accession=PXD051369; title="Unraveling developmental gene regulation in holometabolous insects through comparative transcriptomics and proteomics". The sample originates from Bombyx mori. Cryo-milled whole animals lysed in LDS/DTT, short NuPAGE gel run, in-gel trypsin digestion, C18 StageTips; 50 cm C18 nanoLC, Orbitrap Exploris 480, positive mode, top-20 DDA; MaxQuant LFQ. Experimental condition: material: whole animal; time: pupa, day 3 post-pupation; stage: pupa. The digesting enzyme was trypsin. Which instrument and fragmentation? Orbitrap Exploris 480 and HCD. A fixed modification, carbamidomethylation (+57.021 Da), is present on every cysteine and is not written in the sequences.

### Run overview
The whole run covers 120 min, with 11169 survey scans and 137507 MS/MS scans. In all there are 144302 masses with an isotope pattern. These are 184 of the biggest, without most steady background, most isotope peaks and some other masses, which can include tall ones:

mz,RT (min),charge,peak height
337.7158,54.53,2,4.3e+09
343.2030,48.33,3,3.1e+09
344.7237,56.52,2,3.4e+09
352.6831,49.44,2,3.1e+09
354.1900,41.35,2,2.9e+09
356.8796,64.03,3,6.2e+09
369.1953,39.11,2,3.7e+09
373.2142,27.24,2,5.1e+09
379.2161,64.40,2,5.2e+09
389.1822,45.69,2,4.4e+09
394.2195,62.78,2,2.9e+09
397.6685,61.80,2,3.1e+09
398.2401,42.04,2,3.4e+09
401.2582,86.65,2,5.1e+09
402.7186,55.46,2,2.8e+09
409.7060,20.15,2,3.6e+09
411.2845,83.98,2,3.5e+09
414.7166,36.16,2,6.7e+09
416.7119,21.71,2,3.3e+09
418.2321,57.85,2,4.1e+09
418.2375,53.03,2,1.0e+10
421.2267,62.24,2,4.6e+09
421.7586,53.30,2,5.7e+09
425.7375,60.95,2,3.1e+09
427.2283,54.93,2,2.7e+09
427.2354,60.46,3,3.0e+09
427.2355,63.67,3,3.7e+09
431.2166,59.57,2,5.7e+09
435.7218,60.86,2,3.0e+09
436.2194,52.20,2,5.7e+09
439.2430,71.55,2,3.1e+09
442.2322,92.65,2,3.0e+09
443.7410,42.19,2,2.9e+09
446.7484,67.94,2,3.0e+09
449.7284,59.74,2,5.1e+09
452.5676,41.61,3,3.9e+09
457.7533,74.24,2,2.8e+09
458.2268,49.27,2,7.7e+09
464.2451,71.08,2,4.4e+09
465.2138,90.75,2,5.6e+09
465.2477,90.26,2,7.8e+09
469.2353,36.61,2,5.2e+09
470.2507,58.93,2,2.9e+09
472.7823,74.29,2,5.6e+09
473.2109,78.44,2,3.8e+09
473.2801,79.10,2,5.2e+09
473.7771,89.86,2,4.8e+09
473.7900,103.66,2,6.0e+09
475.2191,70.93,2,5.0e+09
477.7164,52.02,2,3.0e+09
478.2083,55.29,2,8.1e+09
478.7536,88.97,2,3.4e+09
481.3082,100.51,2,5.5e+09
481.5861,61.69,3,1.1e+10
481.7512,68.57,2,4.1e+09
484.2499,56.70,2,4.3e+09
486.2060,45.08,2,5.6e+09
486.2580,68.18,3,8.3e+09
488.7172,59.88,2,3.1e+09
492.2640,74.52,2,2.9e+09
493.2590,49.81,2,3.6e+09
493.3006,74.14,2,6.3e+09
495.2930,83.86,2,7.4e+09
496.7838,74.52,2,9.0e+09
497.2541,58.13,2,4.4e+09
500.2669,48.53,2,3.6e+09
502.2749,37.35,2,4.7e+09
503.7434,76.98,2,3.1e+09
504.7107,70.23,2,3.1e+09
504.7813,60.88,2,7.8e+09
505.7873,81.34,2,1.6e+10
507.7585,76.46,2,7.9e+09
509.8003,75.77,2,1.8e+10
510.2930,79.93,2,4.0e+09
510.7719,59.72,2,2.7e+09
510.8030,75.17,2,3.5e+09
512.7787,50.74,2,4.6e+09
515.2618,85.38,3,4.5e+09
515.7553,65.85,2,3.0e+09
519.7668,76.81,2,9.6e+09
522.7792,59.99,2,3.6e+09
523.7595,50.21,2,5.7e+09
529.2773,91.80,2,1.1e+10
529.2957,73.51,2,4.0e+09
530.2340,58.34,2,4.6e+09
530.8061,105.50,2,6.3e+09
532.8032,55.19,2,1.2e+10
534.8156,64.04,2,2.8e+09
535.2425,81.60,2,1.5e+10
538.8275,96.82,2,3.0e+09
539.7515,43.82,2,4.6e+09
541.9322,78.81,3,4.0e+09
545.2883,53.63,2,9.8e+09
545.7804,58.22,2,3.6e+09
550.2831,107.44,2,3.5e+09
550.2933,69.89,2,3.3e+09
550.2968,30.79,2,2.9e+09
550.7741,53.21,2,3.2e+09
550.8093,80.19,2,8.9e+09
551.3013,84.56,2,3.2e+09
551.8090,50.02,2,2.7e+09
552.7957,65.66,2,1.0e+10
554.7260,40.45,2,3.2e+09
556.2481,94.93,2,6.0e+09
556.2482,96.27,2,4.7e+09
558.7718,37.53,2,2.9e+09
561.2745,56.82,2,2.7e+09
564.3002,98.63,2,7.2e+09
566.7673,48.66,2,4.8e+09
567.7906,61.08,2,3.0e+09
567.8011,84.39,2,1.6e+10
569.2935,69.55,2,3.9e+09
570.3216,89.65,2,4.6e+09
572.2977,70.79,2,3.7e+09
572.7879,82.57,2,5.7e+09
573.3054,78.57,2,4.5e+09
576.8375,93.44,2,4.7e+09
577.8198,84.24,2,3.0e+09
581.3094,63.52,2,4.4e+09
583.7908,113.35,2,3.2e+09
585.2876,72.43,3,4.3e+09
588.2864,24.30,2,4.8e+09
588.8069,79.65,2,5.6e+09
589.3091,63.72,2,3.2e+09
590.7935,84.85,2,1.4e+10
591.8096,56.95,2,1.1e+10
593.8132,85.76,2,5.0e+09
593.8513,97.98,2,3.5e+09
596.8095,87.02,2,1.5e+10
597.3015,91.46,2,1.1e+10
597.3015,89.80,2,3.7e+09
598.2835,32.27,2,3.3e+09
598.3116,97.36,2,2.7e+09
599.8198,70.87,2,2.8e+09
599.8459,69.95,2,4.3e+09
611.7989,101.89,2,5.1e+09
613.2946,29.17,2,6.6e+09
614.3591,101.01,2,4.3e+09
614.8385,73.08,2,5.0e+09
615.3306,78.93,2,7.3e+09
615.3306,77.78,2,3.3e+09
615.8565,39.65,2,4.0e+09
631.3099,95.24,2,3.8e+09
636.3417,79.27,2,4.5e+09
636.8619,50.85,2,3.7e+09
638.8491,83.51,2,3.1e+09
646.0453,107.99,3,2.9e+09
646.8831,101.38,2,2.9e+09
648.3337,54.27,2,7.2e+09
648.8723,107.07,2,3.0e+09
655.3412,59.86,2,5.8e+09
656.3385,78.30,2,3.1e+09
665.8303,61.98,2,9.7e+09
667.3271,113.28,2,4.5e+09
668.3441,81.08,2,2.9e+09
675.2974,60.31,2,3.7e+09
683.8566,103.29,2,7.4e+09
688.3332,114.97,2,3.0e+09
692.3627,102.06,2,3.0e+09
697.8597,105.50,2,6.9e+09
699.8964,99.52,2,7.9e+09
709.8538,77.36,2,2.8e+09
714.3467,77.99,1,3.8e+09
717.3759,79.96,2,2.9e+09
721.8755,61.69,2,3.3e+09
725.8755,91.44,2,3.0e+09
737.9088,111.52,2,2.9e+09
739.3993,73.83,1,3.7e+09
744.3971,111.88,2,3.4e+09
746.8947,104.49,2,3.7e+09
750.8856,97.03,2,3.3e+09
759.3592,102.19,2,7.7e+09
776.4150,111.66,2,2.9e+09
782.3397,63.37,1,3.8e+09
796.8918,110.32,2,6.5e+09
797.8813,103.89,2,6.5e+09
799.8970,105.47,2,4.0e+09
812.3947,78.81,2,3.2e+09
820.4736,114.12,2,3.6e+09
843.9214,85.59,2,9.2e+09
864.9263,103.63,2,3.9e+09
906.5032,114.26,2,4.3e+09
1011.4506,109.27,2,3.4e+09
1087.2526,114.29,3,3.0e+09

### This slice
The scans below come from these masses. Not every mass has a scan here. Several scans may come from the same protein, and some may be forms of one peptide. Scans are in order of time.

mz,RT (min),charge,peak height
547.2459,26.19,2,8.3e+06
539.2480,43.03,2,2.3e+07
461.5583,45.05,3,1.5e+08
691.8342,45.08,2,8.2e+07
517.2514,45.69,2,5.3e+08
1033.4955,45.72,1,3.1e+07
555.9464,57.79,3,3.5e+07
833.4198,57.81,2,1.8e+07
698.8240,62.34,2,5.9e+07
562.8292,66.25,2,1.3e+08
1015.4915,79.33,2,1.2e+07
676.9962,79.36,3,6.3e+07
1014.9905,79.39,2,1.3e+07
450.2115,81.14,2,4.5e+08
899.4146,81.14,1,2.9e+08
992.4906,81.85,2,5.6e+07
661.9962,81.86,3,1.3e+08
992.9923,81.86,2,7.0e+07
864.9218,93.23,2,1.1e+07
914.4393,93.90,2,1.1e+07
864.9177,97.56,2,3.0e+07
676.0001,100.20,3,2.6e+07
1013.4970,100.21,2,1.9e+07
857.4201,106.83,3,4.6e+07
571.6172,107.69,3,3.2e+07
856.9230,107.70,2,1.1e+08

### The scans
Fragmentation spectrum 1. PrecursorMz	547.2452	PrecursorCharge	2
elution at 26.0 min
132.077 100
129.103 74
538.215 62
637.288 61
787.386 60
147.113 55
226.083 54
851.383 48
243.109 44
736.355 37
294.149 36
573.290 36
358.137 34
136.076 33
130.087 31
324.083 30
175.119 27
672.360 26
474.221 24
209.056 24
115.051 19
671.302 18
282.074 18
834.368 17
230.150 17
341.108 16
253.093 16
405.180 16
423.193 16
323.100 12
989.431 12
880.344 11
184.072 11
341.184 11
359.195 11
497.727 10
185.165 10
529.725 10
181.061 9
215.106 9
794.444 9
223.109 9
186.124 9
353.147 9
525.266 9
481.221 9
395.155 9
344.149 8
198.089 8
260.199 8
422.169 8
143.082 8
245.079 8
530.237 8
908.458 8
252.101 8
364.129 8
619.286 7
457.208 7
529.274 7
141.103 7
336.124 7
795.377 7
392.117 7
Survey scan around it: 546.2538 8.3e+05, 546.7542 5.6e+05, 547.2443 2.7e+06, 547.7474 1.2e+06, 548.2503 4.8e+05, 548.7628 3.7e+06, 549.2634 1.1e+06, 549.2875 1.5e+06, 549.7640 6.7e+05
Interpretation: NQDVVDEM[Oxidation]K (confident)
Protein: alpha-glucosidase (BmMal1, H9J0L9)
Ion assignments: 129.103 -> y(1)-H2O+, 130.087 -> y(1)-NH3+, 147.113 -> y(1)+, 226.083 -> b(2)-NH3+, 230.150 -> y(2)-CH4SO+, 243.109 -> b(2)+, 245.079 -> internal-DE, 294.149 -> y(2)+, 341.108 -> b(3)-NH3+, 344.149 -> internal-VDE, 358.137 -> b(3)+, 359.195 -> y(3)-CH4SO+, 405.180 -> y(3)-H2O+, 423.193 -> y(3)+, 457.208 -> b(4)+, 474.221 -> y(4)-CH4SO+, 481.221 -> y(8)-H2O++, 538.215 -> y(4)+, 573.290 -> y(5)-CH4SO+, 637.288 -> y(5)+, 671.302 -> b(6)+, 672.360 -> y(6)-CH4SO+, 736.355 -> y(6)+, 787.386 -> y(7)-CH4SO+, 851.383 -> y(7)+

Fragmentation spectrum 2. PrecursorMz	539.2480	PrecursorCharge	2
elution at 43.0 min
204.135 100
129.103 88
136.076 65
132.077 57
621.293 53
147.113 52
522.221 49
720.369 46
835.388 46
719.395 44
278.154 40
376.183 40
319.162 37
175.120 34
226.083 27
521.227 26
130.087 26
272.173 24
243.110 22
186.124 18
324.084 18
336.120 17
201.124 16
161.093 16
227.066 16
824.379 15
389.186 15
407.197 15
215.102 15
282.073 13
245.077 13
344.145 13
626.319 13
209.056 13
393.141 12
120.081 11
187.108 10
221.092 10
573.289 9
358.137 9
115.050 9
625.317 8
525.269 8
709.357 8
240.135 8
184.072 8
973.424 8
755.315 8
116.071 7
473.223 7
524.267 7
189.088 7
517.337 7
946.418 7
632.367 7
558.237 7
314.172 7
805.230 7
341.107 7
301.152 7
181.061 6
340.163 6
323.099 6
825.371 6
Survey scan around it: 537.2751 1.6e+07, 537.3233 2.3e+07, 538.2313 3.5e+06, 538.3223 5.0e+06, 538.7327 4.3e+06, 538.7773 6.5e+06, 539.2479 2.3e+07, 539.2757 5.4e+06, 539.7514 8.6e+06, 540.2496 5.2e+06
Against scan 1, the neutral mass is about 15.99 Da lighter. Recurring here: scan 1's b(2)+, b(3)+ and y(1)+. Shifted by that mass: that scan's y(2)+ to 278.154, y(3)+ to 407.197, y(4)+ to 522.221, y(5)+ to 621.293, y(7)+ to 835.388.
Interpretation: NQDVVDEMK (confident)
Protein: alpha-glucosidase (BmMal1, H9J0L9)
Ion assignments: 129.103 -> y(1)-H2O+, 130.087 -> y(1)-NH3+, 147.113 -> y(1)+, 226.083 -> b(2)-NH3+, 243.110 -> b(2)+, 278.154 -> y(2)+, 314.172 -> internal-DVV, 341.107 -> b(3)-NH3+, 344.145 -> internal-VDE, 358.137 -> b(3)+, 389.186 -> y(3)-H2O+, 407.197 -> y(3)+, 473.223 -> y(8)-H2O++, 522.221 -> y(4)+, 621.293 -> y(5)+, 835.388 -> y(7)+, 946.418 -> y(8)-NH3+

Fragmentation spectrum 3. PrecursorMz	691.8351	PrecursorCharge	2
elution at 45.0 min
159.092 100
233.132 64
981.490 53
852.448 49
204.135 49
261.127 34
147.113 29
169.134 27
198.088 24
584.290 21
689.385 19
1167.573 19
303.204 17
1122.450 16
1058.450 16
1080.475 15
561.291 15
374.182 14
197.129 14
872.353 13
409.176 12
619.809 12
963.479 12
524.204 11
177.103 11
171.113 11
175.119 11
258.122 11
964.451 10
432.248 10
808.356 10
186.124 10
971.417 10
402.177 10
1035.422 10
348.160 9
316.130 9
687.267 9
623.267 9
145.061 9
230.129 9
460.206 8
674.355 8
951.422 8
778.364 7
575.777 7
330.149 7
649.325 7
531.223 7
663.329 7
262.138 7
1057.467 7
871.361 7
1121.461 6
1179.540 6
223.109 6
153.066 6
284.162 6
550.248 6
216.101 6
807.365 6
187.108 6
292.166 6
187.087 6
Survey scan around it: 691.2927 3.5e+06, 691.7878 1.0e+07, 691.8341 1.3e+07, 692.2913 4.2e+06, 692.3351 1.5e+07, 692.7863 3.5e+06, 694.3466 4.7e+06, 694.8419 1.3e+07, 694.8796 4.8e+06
Interpretation: GSAWEYKEEVGK (confident)
Protein: alpha-glucosidase (BmMal1, H9J0L9)
Ion assignments: 145.061 -> b(2)+, 147.113 -> y(1)+, 159.092 -> immonium W, 186.124 -> y(2)-H2O+, 187.108 -> y(2)-NH3+, 198.088 -> b(3)-H2O+, 204.135 -> y(2)+, 216.101 -> b(3)+, 292.166 -> internal-YK, 303.204 -> y(3)+, 316.130 -> internal-WE, 374.182 -> a(4)+, 402.177 -> b(4)+, 432.248 -> y(4)+, 531.223 -> b(5)+, 561.291 -> y(5)+, 575.777 -> y(9)-NH3++, 584.290 -> y(9)++, 619.809 -> y(10)++, 663.329 -> y(11)++, 689.385 -> y(6)+, 852.448 -> y(7)+, 951.422 -> b(8)+, 963.479 -> y(8)-H2O+, 981.490 -> y(8)+, 1080.475 -> b(9)+, 1167.573 -> y(9)+, 1179.540 -> b(10)+

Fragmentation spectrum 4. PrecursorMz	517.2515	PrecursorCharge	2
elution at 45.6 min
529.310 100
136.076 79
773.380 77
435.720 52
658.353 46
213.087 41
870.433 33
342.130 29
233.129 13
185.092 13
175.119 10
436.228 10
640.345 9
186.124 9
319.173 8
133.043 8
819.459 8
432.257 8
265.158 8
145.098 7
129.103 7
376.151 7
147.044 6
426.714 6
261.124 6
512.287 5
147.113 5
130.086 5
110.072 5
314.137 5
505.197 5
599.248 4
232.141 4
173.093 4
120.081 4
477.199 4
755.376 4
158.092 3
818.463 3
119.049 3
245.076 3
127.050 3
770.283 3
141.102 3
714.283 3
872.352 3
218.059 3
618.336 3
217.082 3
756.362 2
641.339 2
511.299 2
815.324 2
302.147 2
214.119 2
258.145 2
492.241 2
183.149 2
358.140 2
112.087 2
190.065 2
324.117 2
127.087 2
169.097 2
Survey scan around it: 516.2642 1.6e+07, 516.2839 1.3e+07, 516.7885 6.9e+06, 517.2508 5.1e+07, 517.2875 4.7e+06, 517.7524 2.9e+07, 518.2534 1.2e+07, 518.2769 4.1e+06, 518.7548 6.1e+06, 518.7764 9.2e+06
Interpretation: YPDEPLSGR (confident)
Protein: alpha-glucosidase (BmMal1, H9J0L9)
Ion assignments: 112.087 -> immonium R-NH3, 136.076 -> immonium Y, 158.092 -> y(1)-NH3+, 175.119 -> y(1)+, 185.092 -> internal-PD-CO, 213.087 -> internal-PD, 217.082 -> internal-DE-CO, 232.141 -> y(2)+, 233.129 -> a(2)+, 245.076 -> internal-DE, 258.145 -> internal-LSG, 261.124 -> b(2)+, 265.158 -> y(5)++, 302.147 -> y(3)-NH3+, 319.173 -> y(3)+, 324.117 -> internal-PDE-H2O, 342.130 -> internal-PDE, 358.140 -> b(3)-H2O+, 376.151 -> b(3)+, 426.714 -> y(8)-H2O++, 432.257 -> y(4)+, 435.720 -> y(8)++, 477.199 -> a(4)+, 505.197 -> b(4)+, 511.299 -> y(5)-H2O+, 512.287 -> y(5)-NH3+, 529.310 -> y(5)+, 640.345 -> y(6)-H2O+, 658.353 -> y(6)+, 755.376 -> y(7)-H2O+, 773.380 -> y(7)+, 870.433 -> y(8)+

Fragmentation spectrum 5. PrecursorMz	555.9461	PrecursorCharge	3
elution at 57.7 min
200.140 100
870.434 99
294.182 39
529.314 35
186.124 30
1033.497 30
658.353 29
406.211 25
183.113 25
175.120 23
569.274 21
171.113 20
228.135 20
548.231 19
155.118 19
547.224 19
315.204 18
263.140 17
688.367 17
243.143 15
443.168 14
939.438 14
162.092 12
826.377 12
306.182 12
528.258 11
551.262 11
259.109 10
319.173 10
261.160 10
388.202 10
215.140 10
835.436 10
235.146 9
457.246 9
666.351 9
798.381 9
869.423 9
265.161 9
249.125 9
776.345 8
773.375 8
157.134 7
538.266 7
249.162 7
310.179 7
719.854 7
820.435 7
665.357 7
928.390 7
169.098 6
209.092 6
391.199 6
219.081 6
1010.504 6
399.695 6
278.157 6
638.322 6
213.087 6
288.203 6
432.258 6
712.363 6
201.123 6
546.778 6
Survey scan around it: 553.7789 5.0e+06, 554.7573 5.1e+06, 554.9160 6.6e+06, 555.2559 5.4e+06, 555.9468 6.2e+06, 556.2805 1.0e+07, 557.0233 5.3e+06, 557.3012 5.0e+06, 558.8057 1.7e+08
Against scan 4, this peptide measures about 632.33 Da heavier. The peaks in common include scan 4's y(1)+, y(3)+, y(4)+, y(5)+, y(5)++, y(6)+, y(7)+ and y(8)+.
Interpretation: NLYGGKYPDEPLSGR (confident)
Protein: alpha-glucosidase (BmMal1, H9J0L9)
Ion assignments: 175.120 -> y(1)+, 183.113 -> internal-LS-H2O, 186.124 -> internal-GK, 200.140 -> a(2)+, 201.123 -> internal-LS, 213.087 -> internal-PD, 228.135 -> b(2)+, 265.161 -> y(5)++, 319.173 -> y(3)+, 391.199 -> b(3)+, 406.211 -> internal-YGGK, 432.258 -> y(4)+, 529.314 -> y(5)+, 638.322 -> y(12)++, 658.353 -> y(6)+, 719.854 -> y(13)++, 773.375 -> y(7)+, 870.434 -> y(8)+, 1033.497 -> y(9)+

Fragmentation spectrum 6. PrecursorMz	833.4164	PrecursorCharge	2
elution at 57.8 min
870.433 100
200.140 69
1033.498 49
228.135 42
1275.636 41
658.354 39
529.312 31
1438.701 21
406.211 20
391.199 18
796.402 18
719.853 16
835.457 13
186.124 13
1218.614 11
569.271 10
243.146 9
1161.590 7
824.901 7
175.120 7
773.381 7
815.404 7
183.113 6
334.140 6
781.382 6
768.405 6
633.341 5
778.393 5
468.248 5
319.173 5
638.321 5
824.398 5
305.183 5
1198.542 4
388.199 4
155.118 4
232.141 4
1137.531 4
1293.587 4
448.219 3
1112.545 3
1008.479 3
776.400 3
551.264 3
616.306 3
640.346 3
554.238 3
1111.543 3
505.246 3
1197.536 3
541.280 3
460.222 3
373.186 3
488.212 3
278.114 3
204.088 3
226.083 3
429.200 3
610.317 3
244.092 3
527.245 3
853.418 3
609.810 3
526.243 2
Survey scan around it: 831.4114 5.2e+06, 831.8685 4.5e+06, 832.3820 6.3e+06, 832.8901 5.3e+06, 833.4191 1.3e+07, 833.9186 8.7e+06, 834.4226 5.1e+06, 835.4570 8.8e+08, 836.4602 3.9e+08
Same neutral mass as scan 5, in a different charge state and at about the same time. Shared peaks include that scan's y(3)+, y(5)+, y(6)+, y(7)+, y(8)+, y(9)+, y(12)++ and y(13)++.
Interpretation: NLYGGKYPDEPLSGR (confident)
Protein: alpha-glucosidase (BmMal1, H9J0L9)
Ion assignments: 175.120 -> y(1)+, 186.124 -> internal-GK, 200.140 -> a(2)+, 228.135 -> b(2)+, 232.141 -> y(2)+, 243.146 -> internal-GGK, 278.114 -> internal-YGG, 319.173 -> y(3)+, 373.186 -> b(3)-H2O+, 391.199 -> b(3)+, 406.211 -> internal-YGGK, 448.219 -> b(4)+, 488.212 -> b(5)-NH3+, 505.246 -> b(5)+, 529.312 -> y(5)+, 569.271 -> b(10)++, 609.810 -> y(11)++, 610.317 -> y(11)++ isotope, 616.306 -> b(6)-NH3+, 633.341 -> b(6)+, 638.321 -> y(12)++, 640.346 -> y(6)-H2O+, 658.354 -> y(6)+, 719.853 -> y(13)++, 768.405 -> a(7)+, 773.381 -> y(7)+, 776.400 -> y(14)++, 778.393 -> b(7)-H2O+, 796.402 -> b(7)+, 824.901 -> precursor-NH3++, 870.433 -> y(8)+, 1008.479 -> b(9)+, 1033.498 -> y(9)+, 1137.531 -> b(10)+, 1161.590 -> y(10)+, 1218.614 -> y(11)+, 1275.636 -> y(12)+, 1438.701 -> y(13)+

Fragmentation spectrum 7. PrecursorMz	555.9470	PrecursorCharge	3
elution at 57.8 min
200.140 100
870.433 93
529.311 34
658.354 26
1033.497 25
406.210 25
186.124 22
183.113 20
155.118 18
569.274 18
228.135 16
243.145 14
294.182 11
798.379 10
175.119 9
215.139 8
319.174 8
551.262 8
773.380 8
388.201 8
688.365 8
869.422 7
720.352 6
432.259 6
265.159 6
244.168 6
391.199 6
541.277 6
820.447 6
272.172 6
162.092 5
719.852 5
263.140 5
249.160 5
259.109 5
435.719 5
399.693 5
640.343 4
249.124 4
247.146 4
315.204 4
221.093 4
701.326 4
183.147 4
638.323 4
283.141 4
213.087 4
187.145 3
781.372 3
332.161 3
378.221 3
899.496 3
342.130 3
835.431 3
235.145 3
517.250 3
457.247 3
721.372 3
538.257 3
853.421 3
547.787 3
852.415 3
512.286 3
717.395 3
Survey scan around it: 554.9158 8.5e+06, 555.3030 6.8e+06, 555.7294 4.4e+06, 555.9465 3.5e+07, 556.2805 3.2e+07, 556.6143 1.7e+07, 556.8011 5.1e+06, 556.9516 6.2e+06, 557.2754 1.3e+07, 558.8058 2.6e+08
The same neutral mass as scan 6, in a different charge state and at about the same time. The peaks in common include scan 6's y(3)+, y(5)+, y(6)+, y(7)+, y(8)+, y(9)+, y(12)++ and y(13)++.
Interpretation: NLYGGKYPDEPLSGR (confident)
Protein: alpha-glucosidase (BmMal1, H9J0L9)
Ion assignments: 175.119 -> y(1)+, 186.124 -> internal-GK, 200.140 -> a(2)+, 213.087 -> internal-PD, 221.093 -> internal-YG, 228.135 -> b(2)+, 243.145 -> internal-GGK, 265.159 -> y(5)++, 319.174 -> y(3)+, 342.130 -> internal-PDE, 391.199 -> b(3)+, 406.210 -> internal-YGGK, 432.259 -> y(4)+, 435.719 -> y(8)++, 512.286 -> y(5)-NH3+, 517.250 -> y(9)++, 529.311 -> y(5)+, 638.323 -> y(12)++, 640.343 -> y(6)-H2O+, 658.354 -> y(6)+, 719.852 -> y(13)++, 720.352 -> y(13)++ isotope, 773.380 -> y(7)+, 852.415 -> y(8)-H2O+, 853.421 -> y(8)-H2O+ isotope, 870.433 -> y(8)+, 1033.497 -> y(9)+

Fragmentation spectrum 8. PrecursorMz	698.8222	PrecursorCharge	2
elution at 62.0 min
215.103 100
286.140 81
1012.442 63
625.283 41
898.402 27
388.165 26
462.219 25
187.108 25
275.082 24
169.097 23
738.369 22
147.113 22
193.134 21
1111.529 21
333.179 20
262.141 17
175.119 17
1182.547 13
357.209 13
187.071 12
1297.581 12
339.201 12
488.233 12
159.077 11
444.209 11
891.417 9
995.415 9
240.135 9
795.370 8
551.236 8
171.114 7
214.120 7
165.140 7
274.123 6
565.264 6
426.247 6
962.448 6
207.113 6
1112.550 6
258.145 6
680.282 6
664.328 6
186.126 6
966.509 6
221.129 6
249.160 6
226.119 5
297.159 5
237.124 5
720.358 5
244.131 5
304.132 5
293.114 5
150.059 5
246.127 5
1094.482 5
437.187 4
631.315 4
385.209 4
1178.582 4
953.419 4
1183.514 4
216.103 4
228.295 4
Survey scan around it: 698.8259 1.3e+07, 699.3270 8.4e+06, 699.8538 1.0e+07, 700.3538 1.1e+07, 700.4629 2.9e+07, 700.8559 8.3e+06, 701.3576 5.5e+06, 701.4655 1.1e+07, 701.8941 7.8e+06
Interpretation: VDAVNCLYEADK (confident)
Protein: alpha-glucosidase (BmMal1, H9J0L9)
Ion assignments: 147.113 -> y(1)+, 159.077 -> internal-DA-CO, 171.114 -> internal-AV, 186.126 -> internal-VN-CO, 187.071 -> internal-DA, 187.108 -> a(2)+, 214.120 -> internal-VN, 215.103 -> b(2)+, 244.131 -> y(2)-H2O+, 246.127 -> internal-CL-CO, 258.145 -> a(3)+, 262.141 -> y(2)+, 274.123 -> internal-CL, 275.082 -> internal-NC, 286.140 -> b(3)+, 293.114 -> internal-YE, 333.179 -> y(3)+, 385.209 -> b(4)+, 388.165 -> internal-NCL, 437.187 -> internal-CLY, 444.209 -> y(4)-H2O+, 462.219 -> y(4)+, 625.283 -> y(5)+, 720.358 -> y(6)-H2O+, 738.369 -> y(6)+, 898.402 -> y(7)+, 995.415 -> y(8)-NH3+, 1012.442 -> y(8)+, 1094.482 -> y(9)-NH3+, 1182.547 -> y(10)+, 1297.581 -> y(11)+

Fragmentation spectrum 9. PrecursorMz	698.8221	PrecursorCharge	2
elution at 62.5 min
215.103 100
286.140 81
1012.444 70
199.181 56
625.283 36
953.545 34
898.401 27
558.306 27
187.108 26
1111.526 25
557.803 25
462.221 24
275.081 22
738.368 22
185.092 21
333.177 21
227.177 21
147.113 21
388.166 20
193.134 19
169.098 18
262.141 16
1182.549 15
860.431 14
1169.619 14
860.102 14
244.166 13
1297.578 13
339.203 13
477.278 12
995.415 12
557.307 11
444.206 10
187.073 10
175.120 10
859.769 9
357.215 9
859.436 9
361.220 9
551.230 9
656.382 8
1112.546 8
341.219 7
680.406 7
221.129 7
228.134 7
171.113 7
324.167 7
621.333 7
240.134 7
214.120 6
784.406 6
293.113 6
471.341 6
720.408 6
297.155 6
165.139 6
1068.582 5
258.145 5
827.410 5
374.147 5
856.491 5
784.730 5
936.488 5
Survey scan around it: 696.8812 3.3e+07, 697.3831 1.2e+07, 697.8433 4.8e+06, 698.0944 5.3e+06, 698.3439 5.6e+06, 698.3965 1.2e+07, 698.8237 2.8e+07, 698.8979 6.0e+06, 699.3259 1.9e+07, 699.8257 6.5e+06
Same precursor as scan 8. Shared peaks include that scan's y(3)+, y(4)+, y(5)+, y(6)+, y(7)+, y(8)+, y(10)+ and y(11)+.
Interpretation: VDAVNCLYEADK (confident)
Protein: alpha-glucosidase (BmMal1, H9J0L9)
Ion assignments: 147.113 -> y(1)+, 171.113 -> internal-AV, 187.073 -> internal-DA, 187.108 -> a(2)+, 214.120 -> internal-VN, 215.103 -> b(2)+, 258.145 -> a(3)+, 262.141 -> y(2)+, 275.081 -> internal-NC, 286.140 -> b(3)+, 293.113 -> internal-YE, 333.177 -> y(3)+, 374.147 -> internal-VNC, 388.166 -> internal-NCL, 444.206 -> y(4)-H2O+, 462.221 -> y(4)+, 551.230 -> internal-NCLY, 625.283 -> y(5)+, 738.368 -> y(6)+, 898.401 -> y(7)+, 995.415 -> y(8)-NH3+, 1012.444 -> y(8)+, 1182.549 -> y(10)+, 1297.578 -> y(11)+
Likely interfering peptide: LITDPSLVSHVSK, 2+, precursor 698.40. Ions: 227.177 -> b(2)+, 557.307 -> y(5)+, 856.491 -> y(8)+, 953.545 -> y(9)+, 1169.619 -> y(11)+

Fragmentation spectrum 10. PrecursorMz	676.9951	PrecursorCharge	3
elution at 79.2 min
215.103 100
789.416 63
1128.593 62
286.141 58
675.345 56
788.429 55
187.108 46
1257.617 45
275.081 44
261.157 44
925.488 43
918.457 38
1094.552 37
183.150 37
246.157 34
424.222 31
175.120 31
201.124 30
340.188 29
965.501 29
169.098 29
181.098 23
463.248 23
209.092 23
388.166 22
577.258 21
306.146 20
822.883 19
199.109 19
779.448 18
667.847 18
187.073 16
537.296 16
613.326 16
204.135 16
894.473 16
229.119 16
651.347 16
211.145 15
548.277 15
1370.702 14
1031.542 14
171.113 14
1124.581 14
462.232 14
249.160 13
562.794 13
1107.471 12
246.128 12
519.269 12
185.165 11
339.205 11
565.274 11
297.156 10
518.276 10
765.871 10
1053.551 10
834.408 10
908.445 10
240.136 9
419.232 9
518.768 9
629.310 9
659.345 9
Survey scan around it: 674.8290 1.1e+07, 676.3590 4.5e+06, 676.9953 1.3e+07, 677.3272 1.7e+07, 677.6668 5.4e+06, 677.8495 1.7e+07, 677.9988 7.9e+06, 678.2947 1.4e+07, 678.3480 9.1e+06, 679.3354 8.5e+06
Compared with scan 8, this peptide measures about 632.33 Da heavier. Shared peaks include scan 8's b(2)+ and b(3)+. Shifted by that mass: that scan's y(1)+ to 779.448 (y(7)+ here), y(2)+ to 894.473 (y(8)+ here), y(3)+ to 965.501 (y(9)+ here), y(4)+ to 1094.552 (y(10)+ here), y(5)+ to 1257.617 (y(11)+ here).
Interpretation: VDAVNCLYEADKNLYGGK (confident)
Protein: alpha-glucosidase (BmMal1, H9J0L9)
Ion assignments: 187.108 -> a(2)+, 204.135 -> y(2)+, 215.103 -> b(2)+, 261.157 -> y(3)+, 286.141 -> b(3)+, 388.166 -> internal-NCL, 424.222 -> y(4)+, 629.310 -> y(11)++, 651.347 -> y(6)+, 765.871 -> y(13)++, 779.448 -> y(7)+, 822.883 -> y(14)++, 894.473 -> y(8)+, 965.501 -> y(9)+, 1094.552 -> y(10)+, 1257.617 -> y(11)+, 1370.702 -> y(12)+

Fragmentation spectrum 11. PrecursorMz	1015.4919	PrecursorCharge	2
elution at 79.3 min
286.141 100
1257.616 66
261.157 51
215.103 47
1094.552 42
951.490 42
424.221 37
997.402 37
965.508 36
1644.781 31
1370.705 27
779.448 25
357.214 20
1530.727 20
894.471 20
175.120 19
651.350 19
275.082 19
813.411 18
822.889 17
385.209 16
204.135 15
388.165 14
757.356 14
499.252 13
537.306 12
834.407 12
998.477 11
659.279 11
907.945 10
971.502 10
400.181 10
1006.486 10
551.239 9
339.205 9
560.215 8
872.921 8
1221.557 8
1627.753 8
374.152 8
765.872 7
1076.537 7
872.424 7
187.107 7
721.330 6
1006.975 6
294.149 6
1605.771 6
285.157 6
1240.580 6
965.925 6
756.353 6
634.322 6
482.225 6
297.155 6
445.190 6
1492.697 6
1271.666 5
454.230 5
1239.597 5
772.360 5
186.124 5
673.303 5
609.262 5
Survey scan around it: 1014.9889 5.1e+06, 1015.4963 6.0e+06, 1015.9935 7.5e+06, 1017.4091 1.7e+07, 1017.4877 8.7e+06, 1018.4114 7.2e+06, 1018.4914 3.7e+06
Interpretation: VDAVNCLYEADKNLYGGK as its M+1 isotope (confident)
Protein: alpha-glucosidase (BmMal1, H9J0L9)
Ion assignments: 186.124 -> y(2)-H2O+, 187.107 -> a(2)+, 204.135 -> y(2)+, 215.103 -> b(2)+, 261.157 -> y(3)+, 275.082 -> internal-NC, 285.157 -> internal-AVN, 286.141 -> b(3)+, 357.214 -> a(4)+, 374.152 -> internal-VNC, 385.209 -> b(4)+, 388.165 -> internal-NCL, 400.181 -> internal-DAVN, 424.221 -> y(4)+, 445.190 -> internal-AVNC, 482.225 -> b(5)-NH3+, 499.252 -> b(5)+, 537.306 -> y(5)+, 634.322 -> y(6)-NH3+, 651.350 -> y(6)+, 659.279 -> b(6)+, 757.356 -> y(13)-NH3++, 765.872 -> y(13)++, 772.360 -> b(7)+, 779.448 -> y(7)+, 822.889 -> y(14)++, 872.424 -> y(15)++, 872.921 -> y(15)++ isotope, 894.471 -> y(8)+, 907.945 -> y(16)++, 965.508 -> y(9)+, 1006.486 -> precursor-NH3++, 1076.537 -> y(10)-H2O+, 1094.552 -> y(10)+, 1239.597 -> y(11)-H2O+, 1240.580 -> y(11)-NH3+, 1257.616 -> y(11)+, 1370.705 -> y(12)+, 1492.697 -> b(13)+, 1530.727 -> y(13)+, 1605.771 -> b(14)+, 1627.753 -> y(14)-NH3+, 1644.781 -> y(14)+

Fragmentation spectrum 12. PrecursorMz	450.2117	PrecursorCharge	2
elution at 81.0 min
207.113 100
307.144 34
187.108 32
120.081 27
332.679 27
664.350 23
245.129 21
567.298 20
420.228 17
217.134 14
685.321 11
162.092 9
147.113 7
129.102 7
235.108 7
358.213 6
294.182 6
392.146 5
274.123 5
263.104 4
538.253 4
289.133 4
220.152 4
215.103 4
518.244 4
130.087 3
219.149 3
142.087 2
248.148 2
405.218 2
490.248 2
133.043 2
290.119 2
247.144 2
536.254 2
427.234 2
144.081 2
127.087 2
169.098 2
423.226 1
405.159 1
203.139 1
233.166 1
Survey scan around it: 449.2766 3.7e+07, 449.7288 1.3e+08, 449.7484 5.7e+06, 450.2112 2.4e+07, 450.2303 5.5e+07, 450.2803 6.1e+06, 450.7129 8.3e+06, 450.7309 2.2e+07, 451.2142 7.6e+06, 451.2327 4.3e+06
Interpretation: DVFDEFK (fairly confident)
Protein: alpha-glucosidase (BmMal1, H9J0L9)
Ion assignments: 120.081 -> immonium F, 129.102 -> y(1)-H2O+, 130.087 -> y(1)-NH3+, 147.113 -> y(1)+, 187.108 -> a(2)+, 215.103 -> b(2)+, 294.182 -> y(2)+, 392.146 -> internal-FDE, 405.218 -> y(3)-H2O+, 423.226 -> y(3)+, 538.253 -> y(4)+, 685.321 -> y(5)+

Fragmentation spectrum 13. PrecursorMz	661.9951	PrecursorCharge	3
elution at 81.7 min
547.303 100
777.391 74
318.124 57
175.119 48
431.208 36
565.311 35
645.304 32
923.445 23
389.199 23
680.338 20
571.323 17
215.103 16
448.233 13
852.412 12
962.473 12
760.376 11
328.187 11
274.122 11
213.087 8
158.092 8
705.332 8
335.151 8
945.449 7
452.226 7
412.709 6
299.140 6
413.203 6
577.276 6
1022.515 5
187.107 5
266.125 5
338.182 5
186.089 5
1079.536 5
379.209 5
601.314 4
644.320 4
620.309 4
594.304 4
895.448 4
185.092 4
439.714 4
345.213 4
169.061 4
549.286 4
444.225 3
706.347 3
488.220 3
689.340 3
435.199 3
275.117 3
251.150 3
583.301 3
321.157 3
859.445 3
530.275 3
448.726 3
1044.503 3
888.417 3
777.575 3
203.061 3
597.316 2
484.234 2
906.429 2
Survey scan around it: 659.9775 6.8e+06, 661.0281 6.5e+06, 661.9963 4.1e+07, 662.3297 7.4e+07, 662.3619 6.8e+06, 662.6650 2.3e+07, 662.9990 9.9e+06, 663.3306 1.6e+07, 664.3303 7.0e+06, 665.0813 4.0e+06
Interpretation: YYLHQFAVGQPDLNYR (confident)
Protein: alpha-glucosidase (BmMal1, H9J0L9)
Ion assignments: 158.092 -> y(1)-NH3+, 175.119 -> y(1)+, 185.092 -> internal-PD-CO, 186.089 -> internal-GQ, 213.087 -> internal-PD, 251.150 -> internal-LH, 266.125 -> internal-HQ, 299.140 -> a(2)+, 321.157 -> y(2)-NH3+, 338.182 -> y(2)+, 379.209 -> internal-LHQ, 389.199 -> y(6)++, 435.199 -> y(3)-NH3+, 444.225 -> y(7)-H2O++, 452.226 -> y(3)+, 484.234 -> internal-HQFA, 547.303 -> y(4)-H2O+, 549.286 -> a(4)+, 565.311 -> y(4)+, 577.276 -> b(4)+, 644.320 -> b(11)-NH3++, 680.338 -> y(5)+, 705.332 -> b(5)+, 777.391 -> y(6)+, 852.412 -> b(6)+, 888.417 -> y(7)-NH3+, 895.448 -> a(7)+, 906.429 -> b(7)-NH3+, 923.445 -> b(7)+, 945.449 -> y(8)-NH3+, 962.473 -> y(8)+, 1022.515 -> b(8)+, 1044.503 -> y(9)-NH3+, 1079.536 -> b(9)+

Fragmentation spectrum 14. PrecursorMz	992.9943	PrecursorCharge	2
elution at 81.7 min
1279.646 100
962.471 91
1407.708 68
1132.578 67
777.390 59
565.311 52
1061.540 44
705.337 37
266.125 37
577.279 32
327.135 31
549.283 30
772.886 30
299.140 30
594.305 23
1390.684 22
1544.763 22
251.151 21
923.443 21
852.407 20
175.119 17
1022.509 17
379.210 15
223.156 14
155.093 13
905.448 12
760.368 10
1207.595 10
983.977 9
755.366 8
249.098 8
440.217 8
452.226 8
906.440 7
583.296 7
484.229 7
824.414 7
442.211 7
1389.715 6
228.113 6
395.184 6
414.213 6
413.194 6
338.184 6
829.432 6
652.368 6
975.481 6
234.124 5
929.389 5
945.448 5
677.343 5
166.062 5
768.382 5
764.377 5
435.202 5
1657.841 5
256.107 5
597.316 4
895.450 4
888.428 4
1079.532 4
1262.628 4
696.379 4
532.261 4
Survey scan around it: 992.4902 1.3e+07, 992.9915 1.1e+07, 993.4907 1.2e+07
Interpretation: YYLHQFAVGQPDLNYR as its M+1 isotope (confident)
Protein: alpha-glucosidase (BmMal1, H9J0L9)
Ion assignments: 175.119 -> y(1)+, 223.156 -> internal-LH-CO, 251.151 -> internal-LH, 266.125 -> internal-HQ, 299.140 -> a(2)+, 327.135 -> b(2)+, 338.184 -> y(2)+, 379.210 -> internal-LHQ, 413.194 -> internal-HQF, 414.213 -> internal-YLH, 435.202 -> y(3)-NH3+, 440.217 -> b(3)+, 452.226 -> y(3)+, 484.229 -> internal-HQFA, 549.283 -> a(4)+, 565.311 -> y(4)+, 577.279 -> b(4)+, 677.343 -> a(5)+, 705.337 -> b(5)+, 760.368 -> y(6)-NH3+, 764.377 -> y(13)-NH3++, 772.886 -> y(13)++, 777.390 -> y(6)+, 824.414 -> a(6)+, 829.432 -> y(14)++, 852.407 -> b(6)+, 888.428 -> y(7)-NH3+, 895.450 -> a(7)+, 905.448 -> y(7)+, 923.443 -> b(7)+, 945.448 -> y(8)-NH3+, 962.471 -> y(8)+, 983.977 -> precursor-NH3++, 1022.509 -> b(8)+, 1061.540 -> y(9)+, 1079.532 -> b(9)+, 1132.578 -> y(10)+, 1207.595 -> b(10)+, 1262.628 -> y(11)-NH3+, 1279.646 -> y(11)+, 1390.684 -> y(12)-NH3+, 1407.708 -> y(12)+, 1544.763 -> y(13)+, 1657.841 -> y(14)+

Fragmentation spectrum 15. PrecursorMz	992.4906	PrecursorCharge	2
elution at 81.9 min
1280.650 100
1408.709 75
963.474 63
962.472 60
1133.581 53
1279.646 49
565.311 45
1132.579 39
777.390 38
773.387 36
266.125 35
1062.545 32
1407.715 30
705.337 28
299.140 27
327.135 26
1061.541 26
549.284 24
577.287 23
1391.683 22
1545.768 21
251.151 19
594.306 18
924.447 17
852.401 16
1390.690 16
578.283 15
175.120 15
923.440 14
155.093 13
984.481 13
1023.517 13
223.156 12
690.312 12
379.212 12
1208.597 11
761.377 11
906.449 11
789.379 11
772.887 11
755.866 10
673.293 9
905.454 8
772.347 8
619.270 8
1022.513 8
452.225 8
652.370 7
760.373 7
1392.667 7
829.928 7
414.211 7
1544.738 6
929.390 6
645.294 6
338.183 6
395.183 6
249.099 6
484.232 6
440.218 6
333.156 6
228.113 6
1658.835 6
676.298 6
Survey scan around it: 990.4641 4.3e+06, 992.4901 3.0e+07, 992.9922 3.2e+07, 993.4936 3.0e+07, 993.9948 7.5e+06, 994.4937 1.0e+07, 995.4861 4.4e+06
Same neutral mass as scan 13, at another charge and at about the same time. Recurring here: that scan's b(7)+, b(8)+, y(1)+, y(2)+, y(3)+, y(4)+, y(6)+ and y(8)+.
Interpretation: YYLHQFAVGQPDLNYR (confident)
Protein: alpha-glucosidase (BmMal1, H9J0L9)
Ion assignments: 175.120 -> y(1)+, 223.156 -> internal-LH-CO, 251.151 -> internal-LH, 266.125 -> internal-HQ, 299.140 -> a(2)+, 327.135 -> b(2)+, 338.183 -> y(2)+, 379.212 -> internal-LHQ, 440.218 -> b(3)+, 452.225 -> y(3)+, 484.232 -> internal-HQFA, 565.311 -> y(4)+, 705.337 -> b(5)+, 772.887 -> y(13)++, 777.390 -> y(6)+, 852.401 -> b(6)+, 905.454 -> y(7)+, 923.440 -> b(7)+, 962.472 -> y(8)+, 963.474 -> y(8)+ isotope, 1022.513 -> b(8)+, 1061.541 -> y(9)+, 1062.545 -> y(9)+ isotope, 1132.579 -> y(10)+, 1133.581 -> y(10)+ isotope, 1279.646 -> y(11)+, 1390.690 -> y(12)-NH3+, 1391.683 -> y(12)-NH3+ isotope, 1407.715 -> y(12)+

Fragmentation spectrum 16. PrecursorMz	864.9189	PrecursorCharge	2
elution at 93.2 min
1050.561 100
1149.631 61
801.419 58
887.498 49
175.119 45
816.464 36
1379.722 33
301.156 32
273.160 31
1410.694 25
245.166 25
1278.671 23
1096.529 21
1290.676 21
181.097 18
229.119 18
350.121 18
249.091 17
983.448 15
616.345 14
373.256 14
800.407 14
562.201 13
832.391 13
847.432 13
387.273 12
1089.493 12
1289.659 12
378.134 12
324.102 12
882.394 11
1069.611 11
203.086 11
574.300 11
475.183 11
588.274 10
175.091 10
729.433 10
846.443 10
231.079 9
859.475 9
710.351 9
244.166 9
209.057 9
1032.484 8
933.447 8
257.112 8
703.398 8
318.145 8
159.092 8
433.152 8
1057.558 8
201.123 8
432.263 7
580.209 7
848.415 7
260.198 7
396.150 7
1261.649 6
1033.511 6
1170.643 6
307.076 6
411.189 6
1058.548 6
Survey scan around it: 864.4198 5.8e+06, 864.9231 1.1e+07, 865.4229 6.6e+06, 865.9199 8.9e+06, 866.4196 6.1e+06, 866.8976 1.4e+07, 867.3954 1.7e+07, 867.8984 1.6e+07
Interpretation: AMM[Oxidation]TEVYASIQDVVR (confident)
Protein: alpha-glucosidase (BmMal1, H9J0L9)
Ion assignments: 175.091 -> a(2)+, 175.119 -> y(1)+, 201.123 -> internal-SI, 203.086 -> b(2)+, 229.119 -> internal-EV, 231.079 -> internal-M[Oxidation]T-H2O, 249.091 -> internal-M[Oxidation]T, 350.121 -> b(3)+, 373.256 -> y(3)+, 378.134 -> internal-M[Oxidation]TE, 562.201 -> b(5)-H2O+, 580.209 -> b(5)+, 616.345 -> y(5)+, 729.433 -> y(6)+, 816.464 -> y(7)+, 887.498 -> y(8)+, 1050.561 -> y(9)+, 1149.631 -> y(10)+, 1261.649 -> y(11)-NH3+, 1278.671 -> y(11)+, 1379.722 -> y(12)+

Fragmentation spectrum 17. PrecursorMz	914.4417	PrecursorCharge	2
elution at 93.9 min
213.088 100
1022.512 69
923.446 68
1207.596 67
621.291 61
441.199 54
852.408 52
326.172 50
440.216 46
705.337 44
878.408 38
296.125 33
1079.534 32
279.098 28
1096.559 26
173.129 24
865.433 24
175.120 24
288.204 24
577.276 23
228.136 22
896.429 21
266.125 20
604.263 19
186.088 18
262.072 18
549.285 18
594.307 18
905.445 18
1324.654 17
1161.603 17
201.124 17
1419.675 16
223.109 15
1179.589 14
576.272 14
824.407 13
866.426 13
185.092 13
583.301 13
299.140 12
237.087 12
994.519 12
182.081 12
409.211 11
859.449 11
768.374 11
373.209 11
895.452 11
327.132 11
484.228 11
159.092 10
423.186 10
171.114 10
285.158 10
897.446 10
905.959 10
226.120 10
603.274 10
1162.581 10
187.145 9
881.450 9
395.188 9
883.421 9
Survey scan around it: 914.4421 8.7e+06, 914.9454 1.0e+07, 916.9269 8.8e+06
Compared with scan 13, this peptide measures about 156.09 Da lighter. The peaks in common include that scan's b(4)+, b(5)+, b(6)+, b(7)+, b(8)+ and b(9)+. Moved by the same mass: scan 13's y(2)+ to 182.081 (y(1)+ here), y(3)+ to 296.125 (y(2)+ here), y(4)+ to 409.211 (y(3)+ here), y(6)+ to 621.291 (y(5)+ here).
Interpretation: YYLHQFAVGQPDLNY (confident)
Protein: alpha-glucosidase (BmMal1, H9J0L9)
Ion assignments: 171.114 -> internal-AV, 182.081 -> y(1)+, 185.092 -> internal-PD-CO, 186.088 -> internal-GQ, 213.088 -> internal-PD, 226.120 -> internal-QP, 228.136 -> internal-LN, 266.125 -> internal-HQ, 279.098 -> y(2)-NH3+, 285.158 -> internal-VGQ, 296.125 -> y(2)+, 299.140 -> a(2)+, 326.172 -> internal-PDL, 327.132 -> b(2)+, 409.211 -> y(3)+, 440.216 -> b(3)+, 549.285 -> a(4)+, 577.276 -> b(4)+, 603.274 -> y(5)-H2O+, 604.263 -> y(5)-NH3+, 621.291 -> y(5)+, 705.337 -> b(5)+, 824.407 -> a(6)+, 852.408 -> b(6)+, 895.452 -> a(7)+, 905.445 -> y(8)+, 923.446 -> b(7)+, 994.519 -> a(8)+, 1022.512 -> b(8)+, 1079.534 -> b(9)+, 1207.596 -> b(10)+, 1419.675 -> b(12)+

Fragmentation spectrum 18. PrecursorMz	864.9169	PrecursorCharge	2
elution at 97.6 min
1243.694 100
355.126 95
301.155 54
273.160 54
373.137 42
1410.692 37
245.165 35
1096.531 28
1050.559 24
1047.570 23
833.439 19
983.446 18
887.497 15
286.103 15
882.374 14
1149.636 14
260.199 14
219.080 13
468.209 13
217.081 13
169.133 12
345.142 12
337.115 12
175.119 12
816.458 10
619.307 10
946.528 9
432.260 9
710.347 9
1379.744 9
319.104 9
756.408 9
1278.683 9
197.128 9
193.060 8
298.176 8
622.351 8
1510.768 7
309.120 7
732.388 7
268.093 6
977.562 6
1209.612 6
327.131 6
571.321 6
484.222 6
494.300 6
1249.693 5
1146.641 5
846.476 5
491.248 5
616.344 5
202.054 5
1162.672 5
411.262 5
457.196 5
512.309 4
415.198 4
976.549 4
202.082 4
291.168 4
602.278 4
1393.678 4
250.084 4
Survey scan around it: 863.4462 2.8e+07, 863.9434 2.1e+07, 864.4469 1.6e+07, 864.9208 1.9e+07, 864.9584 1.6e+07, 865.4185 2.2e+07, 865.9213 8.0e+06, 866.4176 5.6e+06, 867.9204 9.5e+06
The same precursor as scan 16, but 4 min later. A modification may sit on another residue here, which would move the fragments between the two sites. The peaks in common include that scan's y(1)+, y(5)+, y(7)+, y(8)+, y(9)+, y(10)+ and y(11)+.
Interpretation: AM[Oxidation]MTEVYASIQDVVR (fairly confident)
Protein: alpha-glucosidase (BmMal1, H9J0L9)
Ion assignments: 175.119 -> y(1)+, 219.080 -> b(2)+, 616.344 -> y(5)+, 816.458 -> y(7)+, 887.497 -> y(8)+, 1050.559 -> y(9)+, 1149.636 -> y(10)+, 1278.683 -> y(11)+, 1510.768 -> y(13)+

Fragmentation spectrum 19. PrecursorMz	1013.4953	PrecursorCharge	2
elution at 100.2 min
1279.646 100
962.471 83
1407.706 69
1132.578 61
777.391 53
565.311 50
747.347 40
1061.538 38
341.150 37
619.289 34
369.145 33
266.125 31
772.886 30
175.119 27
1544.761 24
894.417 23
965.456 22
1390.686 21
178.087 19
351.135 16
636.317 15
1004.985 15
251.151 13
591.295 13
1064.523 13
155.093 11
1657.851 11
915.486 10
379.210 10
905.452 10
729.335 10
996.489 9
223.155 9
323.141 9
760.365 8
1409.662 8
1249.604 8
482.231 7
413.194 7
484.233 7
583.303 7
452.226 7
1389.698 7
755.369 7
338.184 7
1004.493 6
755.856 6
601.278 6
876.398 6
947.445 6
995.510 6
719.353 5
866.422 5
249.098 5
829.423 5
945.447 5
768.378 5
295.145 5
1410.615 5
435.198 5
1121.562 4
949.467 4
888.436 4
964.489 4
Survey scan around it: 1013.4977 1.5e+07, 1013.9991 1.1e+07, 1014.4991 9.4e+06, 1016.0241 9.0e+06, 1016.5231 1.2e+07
Against scan 15, this peptide measures about 42.01 Da heavier. The peaks in common include scan 15's y(6)+, y(7)+, y(8)+, y(9)+, y(10)+, y(11)+, y(12)+ and y(13)++. Moved by the same mass: scan 15's b(2)+ to 369.145, b(3)+ to 482.231, b(5)+ to 747.347, b(6)+ to 894.417, b(7)+ to 965.456.
Interpretation: [Acetyl]-YYLHQFAVGQPDLNYR (fairly confident)
Protein: alpha-glucosidase (BmMal1, H9J0L9)
Ion assignments: 175.119 -> y(1)+, 178.087 -> a(1)+, 223.155 -> internal-LH-CO, 251.151 -> internal-LH, 266.125 -> internal-HQ, 338.184 -> y(2)+, 341.150 -> a(2)+, 351.135 -> b(2)-H2O+, 369.145 -> b(2)+, 379.210 -> internal-LHQ, 413.194 -> internal-HQF, 435.198 -> y(3)-NH3+, 452.226 -> y(3)+, 482.231 -> b(3)+, 484.233 -> internal-HQFA, 565.311 -> y(4)+, 591.295 -> a(4)+, 601.278 -> b(4)-H2O+, 619.289 -> b(4)+, 719.353 -> a(5)+, 729.335 -> b(5)-H2O+, 747.347 -> b(5)+, 760.365 -> y(6)-NH3+, 772.886 -> y(13)++, 777.391 -> y(6)+, 829.423 -> y(14)++, 866.422 -> a(6)+, 876.398 -> b(6)-H2O+, 894.417 -> b(6)+, 905.452 -> y(7)+, 945.447 -> y(8)-NH3+, 947.445 -> b(7)-H2O+, 962.471 -> y(8)+, 965.456 -> b(7)+, 1004.493 -> precursor-H2O++, 1004.985 -> precursor-NH3++, 1061.538 -> y(9)+, 1064.523 -> b(8)+, 1132.578 -> y(10)+, 1249.604 -> b(10)+, 1279.646 -> y(11)+, 1389.698 -> y(12)-H2O+, 1390.686 -> y(12)-NH3+, 1407.706 -> y(12)+, 1544.761 -> y(13)+, 1657.851 -> y(14)+

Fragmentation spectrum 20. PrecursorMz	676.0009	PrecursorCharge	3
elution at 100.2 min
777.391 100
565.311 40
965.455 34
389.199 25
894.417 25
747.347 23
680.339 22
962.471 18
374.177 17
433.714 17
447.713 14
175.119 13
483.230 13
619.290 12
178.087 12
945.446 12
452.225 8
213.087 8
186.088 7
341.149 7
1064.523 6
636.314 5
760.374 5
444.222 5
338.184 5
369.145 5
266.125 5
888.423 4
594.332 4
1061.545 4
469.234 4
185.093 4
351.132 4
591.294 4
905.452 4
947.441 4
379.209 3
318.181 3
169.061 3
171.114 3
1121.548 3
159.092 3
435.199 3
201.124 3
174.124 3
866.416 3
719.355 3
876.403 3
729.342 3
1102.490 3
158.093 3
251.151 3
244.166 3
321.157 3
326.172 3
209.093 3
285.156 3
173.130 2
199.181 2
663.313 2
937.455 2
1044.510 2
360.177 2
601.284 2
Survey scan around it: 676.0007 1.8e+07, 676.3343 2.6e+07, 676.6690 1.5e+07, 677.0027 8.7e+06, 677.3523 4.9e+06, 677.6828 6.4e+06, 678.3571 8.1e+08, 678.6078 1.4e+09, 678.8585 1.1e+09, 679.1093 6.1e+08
The same neutral mass as scan 19, in a different charge state and at about the same time. Recurring here: that scan's y(1)+, y(2)+, y(3)+, y(4)+, y(6)+, y(7)+, y(8)+ and y(9)+.
Interpretation: [Acetyl]-YYLHQFAVGQPDLNYR (fairly confident)
Protein: alpha-glucosidase (BmMal1, H9J0L9)
Ion assignments: 158.093 -> y(1)-NH3+, 171.114 -> internal-AV, 175.119 -> y(1)+, 178.087 -> a(1)+, 185.093 -> internal-PD-CO, 186.088 -> internal-GQ, 213.087 -> internal-PD, 251.151 -> internal-LH, 266.125 -> internal-HQ, 285.156 -> internal-VGQ, 318.181 -> internal-FAV, 321.157 -> y(2)-NH3+, 326.172 -> internal-PDL, 338.184 -> y(2)+, 341.149 -> a(2)+, 351.132 -> b(2)-H2O+, 369.145 -> b(2)+, 374.177 -> b(5)++, 379.209 -> internal-LHQ, 389.199 -> y(6)++, 435.199 -> y(3)-NH3+, 444.222 -> y(7)-H2O++, 447.713 -> b(6)++, 452.225 -> y(3)+, 483.230 -> b(7)++, 565.311 -> y(4)+, 591.294 -> a(4)+, 601.284 -> b(4)-H2O+, 619.290 -> b(4)+, 663.313 -> y(5)-NH3+, 680.339 -> y(5)+, 719.355 -> a(5)+, 729.342 -> b(5)-H2O+, 747.347 -> b(5)+, 777.391 -> y(6)+, 876.403 -> b(6)-H2O+, 888.423 -> y(7)-NH3+, 894.417 -> b(6)+, 905.452 -> y(7)+, 937.455 -> a(7)+, 945.446 -> y(8)-NH3+, 947.441 -> b(7)-H2O+, 962.471 -> y(8)+, 965.455 -> b(7)+, 1044.510 -> y(9)-NH3+, 1061.545 -> y(9)+, 1064.523 -> b(8)+, 1121.548 -> b(9)+

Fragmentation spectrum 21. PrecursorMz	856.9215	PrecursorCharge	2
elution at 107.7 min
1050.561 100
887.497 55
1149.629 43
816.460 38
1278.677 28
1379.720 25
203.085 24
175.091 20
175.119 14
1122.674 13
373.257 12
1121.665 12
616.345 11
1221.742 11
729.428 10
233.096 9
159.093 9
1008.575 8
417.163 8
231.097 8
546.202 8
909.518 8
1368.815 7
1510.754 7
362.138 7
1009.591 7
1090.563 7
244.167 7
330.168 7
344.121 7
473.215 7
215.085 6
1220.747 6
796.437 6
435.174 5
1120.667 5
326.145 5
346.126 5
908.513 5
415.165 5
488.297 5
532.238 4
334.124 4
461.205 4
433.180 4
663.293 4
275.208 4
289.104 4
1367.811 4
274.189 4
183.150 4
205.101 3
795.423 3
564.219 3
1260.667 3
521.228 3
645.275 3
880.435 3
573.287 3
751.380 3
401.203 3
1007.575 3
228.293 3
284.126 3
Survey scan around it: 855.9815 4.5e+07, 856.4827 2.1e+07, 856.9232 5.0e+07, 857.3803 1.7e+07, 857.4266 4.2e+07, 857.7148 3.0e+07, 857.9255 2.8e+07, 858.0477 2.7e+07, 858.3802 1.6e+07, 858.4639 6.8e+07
Against scan 18, the neutral mass is about 15.99 Da lighter. Recurring here: that scan's y(1)+, y(5)+, y(7)+, y(8)+, y(9)+, y(10)+, y(11)+ and y(13)+. Moved by the same mass: that scan's b(2)+ to 203.085.
Interpretation: AMMTEVYASIQDVVR (confident)
Protein: alpha-glucosidase (BmMal1, H9J0L9)
Ion assignments: 175.091 -> a(2)+, 175.119 -> y(1)+, 203.085 -> b(2)+, 205.101 -> internal-MT-CO, 215.085 -> internal-MT-H2O, 231.097 -> internal-TE, 233.096 -> internal-MT, 274.189 -> y(2)+, 330.168 -> internal-TEV, 334.124 -> b(3)+, 362.138 -> internal-MTE, 373.257 -> y(3)+, 417.163 -> b(4)-H2O+, 435.174 -> b(4)+, 461.205 -> internal-MTEV, 546.202 -> b(5)-H2O+, 564.219 -> b(5)+, 616.345 -> y(5)+, 645.275 -> b(6)-H2O+, 663.293 -> b(6)+, 729.428 -> y(6)+, 816.460 -> y(7)+, 887.497 -> y(8)+, 1050.561 -> y(9)+, 1149.629 -> y(10)+, 1260.667 -> y(11)-H2O+, 1278.677 -> y(11)+, 1379.720 -> y(12)+, 1510.754 -> y(13)+
Likely interfering peptide: GTGGAFVLVLYDEIKK, 2+, precursor 855.48. Ions: 275.208 -> y(2)+, 795.423 -> y(6)+, 908.513 -> y(7)+, 1007.575 -> y(8)+, 1120.667 -> y(9)+

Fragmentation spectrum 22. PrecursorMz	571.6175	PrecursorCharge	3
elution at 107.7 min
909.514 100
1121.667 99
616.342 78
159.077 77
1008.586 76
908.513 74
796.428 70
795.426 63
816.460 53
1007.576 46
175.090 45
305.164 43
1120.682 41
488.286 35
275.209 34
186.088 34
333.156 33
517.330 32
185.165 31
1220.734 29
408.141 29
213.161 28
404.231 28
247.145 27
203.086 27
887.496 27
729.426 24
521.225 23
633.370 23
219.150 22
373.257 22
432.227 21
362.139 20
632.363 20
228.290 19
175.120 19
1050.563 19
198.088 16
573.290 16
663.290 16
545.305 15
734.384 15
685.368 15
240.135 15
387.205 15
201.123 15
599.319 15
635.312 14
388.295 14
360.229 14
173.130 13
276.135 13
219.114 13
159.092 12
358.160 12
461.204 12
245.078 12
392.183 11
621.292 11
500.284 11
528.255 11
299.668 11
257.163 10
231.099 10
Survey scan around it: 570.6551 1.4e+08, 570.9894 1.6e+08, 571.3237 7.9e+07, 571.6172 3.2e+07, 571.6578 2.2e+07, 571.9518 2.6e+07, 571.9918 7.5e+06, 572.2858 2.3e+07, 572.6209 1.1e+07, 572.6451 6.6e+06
Same neutral mass as scan 21, at another charge and at about the same time. The peaks in common include scan 21's b(6)+, y(1)+, y(3)+, y(5)+, y(6)+, y(7)+, y(8)+ and y(9)+.
Interpretation: AMMTEVYASIQDVVR (confident)
Protein: alpha-glucosidase (BmMal1, H9J0L9)
Ion assignments: 175.090 -> a(2)+, 175.120 -> y(1)+, 203.086 -> b(2)+, 257.163 -> y(2)-NH3+, 299.668 -> y(5)-H2O++, 362.139 -> internal-MTE, 373.257 -> y(3)+, 392.183 -> internal-EVY, 488.286 -> y(4)+, 599.319 -> y(5)-NH3+, 616.342 -> y(5)+, 663.290 -> b(6)+, 729.426 -> y(6)+, 816.460 -> y(7)+, 887.496 -> y(8)+, 1050.563 -> y(9)+
Likely interfering peptide: GTGGAFVLVLYDEIKK, 3+, precursor 570.66. Ions: 159.077 -> b(2)+, 275.209 -> y(2)+, 388.295 -> y(3)+, 632.363 -> y(5)+, 795.426 -> y(6)+, 908.513 -> y(7)+, 1007.576 -> y(8)+

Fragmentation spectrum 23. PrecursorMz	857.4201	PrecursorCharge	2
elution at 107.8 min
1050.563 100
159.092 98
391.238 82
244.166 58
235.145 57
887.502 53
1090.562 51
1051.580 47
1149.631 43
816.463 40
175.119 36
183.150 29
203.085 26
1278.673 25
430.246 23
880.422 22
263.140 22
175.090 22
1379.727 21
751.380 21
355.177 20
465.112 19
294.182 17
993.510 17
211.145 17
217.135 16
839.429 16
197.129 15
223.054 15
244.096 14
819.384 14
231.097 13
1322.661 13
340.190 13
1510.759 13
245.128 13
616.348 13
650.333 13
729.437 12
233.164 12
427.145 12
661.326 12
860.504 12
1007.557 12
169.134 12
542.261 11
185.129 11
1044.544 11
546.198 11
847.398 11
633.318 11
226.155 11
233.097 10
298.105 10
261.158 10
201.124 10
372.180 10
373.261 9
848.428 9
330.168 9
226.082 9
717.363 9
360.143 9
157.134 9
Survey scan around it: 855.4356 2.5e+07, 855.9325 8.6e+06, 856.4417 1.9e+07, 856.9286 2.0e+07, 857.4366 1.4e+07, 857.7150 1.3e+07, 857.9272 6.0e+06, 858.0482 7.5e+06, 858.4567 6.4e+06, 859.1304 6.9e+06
Interpretation: AMMTEVYASIQDVVR as its M+1 isotope (confident)
Protein: alpha-glucosidase (BmMal1, H9J0L9)
Ion assignments: 175.090 -> a(2)+, 175.119 -> y(1)+, 203.085 -> b(2)+, 330.168 -> internal-TEV, 373.261 -> y(3)+, 546.198 -> b(5)-H2O+, 616.348 -> y(5)+, 729.437 -> y(6)+, 816.463 -> y(7)+, 848.428 -> precursor-NH3++, 887.502 -> y(8)+, 1050.563 -> y(9)+, 1149.631 -> y(10)+, 1278.673 -> y(11)+, 1379.727 -> y(12)+, 1510.759 -> y(13)+

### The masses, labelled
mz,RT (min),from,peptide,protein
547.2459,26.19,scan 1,NQDVVDEM[Oxidation]K,BmMal1
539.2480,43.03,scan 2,NQDVVDEMK,BmMal1
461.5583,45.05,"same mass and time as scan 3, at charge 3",GSAWEYKEEVGK,BmMal1
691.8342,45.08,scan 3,GSAWEYKEEVGK,BmMal1
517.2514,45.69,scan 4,YPDEPLSGR,BmMal1
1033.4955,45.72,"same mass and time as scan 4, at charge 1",YPDEPLSGR,BmMal1
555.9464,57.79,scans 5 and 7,NLYGGKYPDEPLSGR,BmMal1
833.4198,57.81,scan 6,NLYGGKYPDEPLSGR,BmMal1
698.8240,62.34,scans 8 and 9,VDAVNCLYEADK,BmMal1
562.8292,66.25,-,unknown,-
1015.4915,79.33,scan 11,VDAVNCLYEADKNLYGGK as its M+1 isotope,BmMal1
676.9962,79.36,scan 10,VDAVNCLYEADKNLYGGK,BmMal1
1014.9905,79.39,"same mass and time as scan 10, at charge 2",VDAVNCLYEADKNLYGGK,BmMal1
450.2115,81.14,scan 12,DVFDEFK,BmMal1
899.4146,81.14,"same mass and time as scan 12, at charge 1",DVFDEFK,BmMal1
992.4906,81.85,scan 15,YYLHQFAVGQPDLNYR,BmMal1
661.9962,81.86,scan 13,YYLHQFAVGQPDLNYR,BmMal1
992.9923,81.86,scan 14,YYLHQFAVGQPDLNYR as its M+1 isotope,BmMal1
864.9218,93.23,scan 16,AMM[Oxidation]TEVYASIQDVVR,BmMal1
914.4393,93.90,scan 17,YYLHQFAVGQPDLNY,BmMal1
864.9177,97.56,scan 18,AM[Oxidation]MTEVYASIQDVVR,BmMal1
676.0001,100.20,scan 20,[Acetyl]-YYLHQFAVGQPDLNYR,BmMal1
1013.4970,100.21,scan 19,[Acetyl]-YYLHQFAVGQPDLNYR,BmMal1
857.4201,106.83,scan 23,AMMTEVYASIQDVVR as its M+1 isotope,BmMal1
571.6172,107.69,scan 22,AMMTEVYASIQDVVR,BmMal1
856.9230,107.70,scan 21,AMMTEVYASIQDVVR,BmMal1

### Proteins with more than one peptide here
- Scans 1, 2, 3, 4, 5, 6, 7, 8, 9, 10, 11, 12, 13, 14, 15, 16, 17, 18, 19, 20, 21, 22 and 23: 10 peptides of alpha-glucosidase (BmMal1, H9J0L9). These scans cover residues 172-208, 224-250, 281-287 and 295-309 of its 579 residues.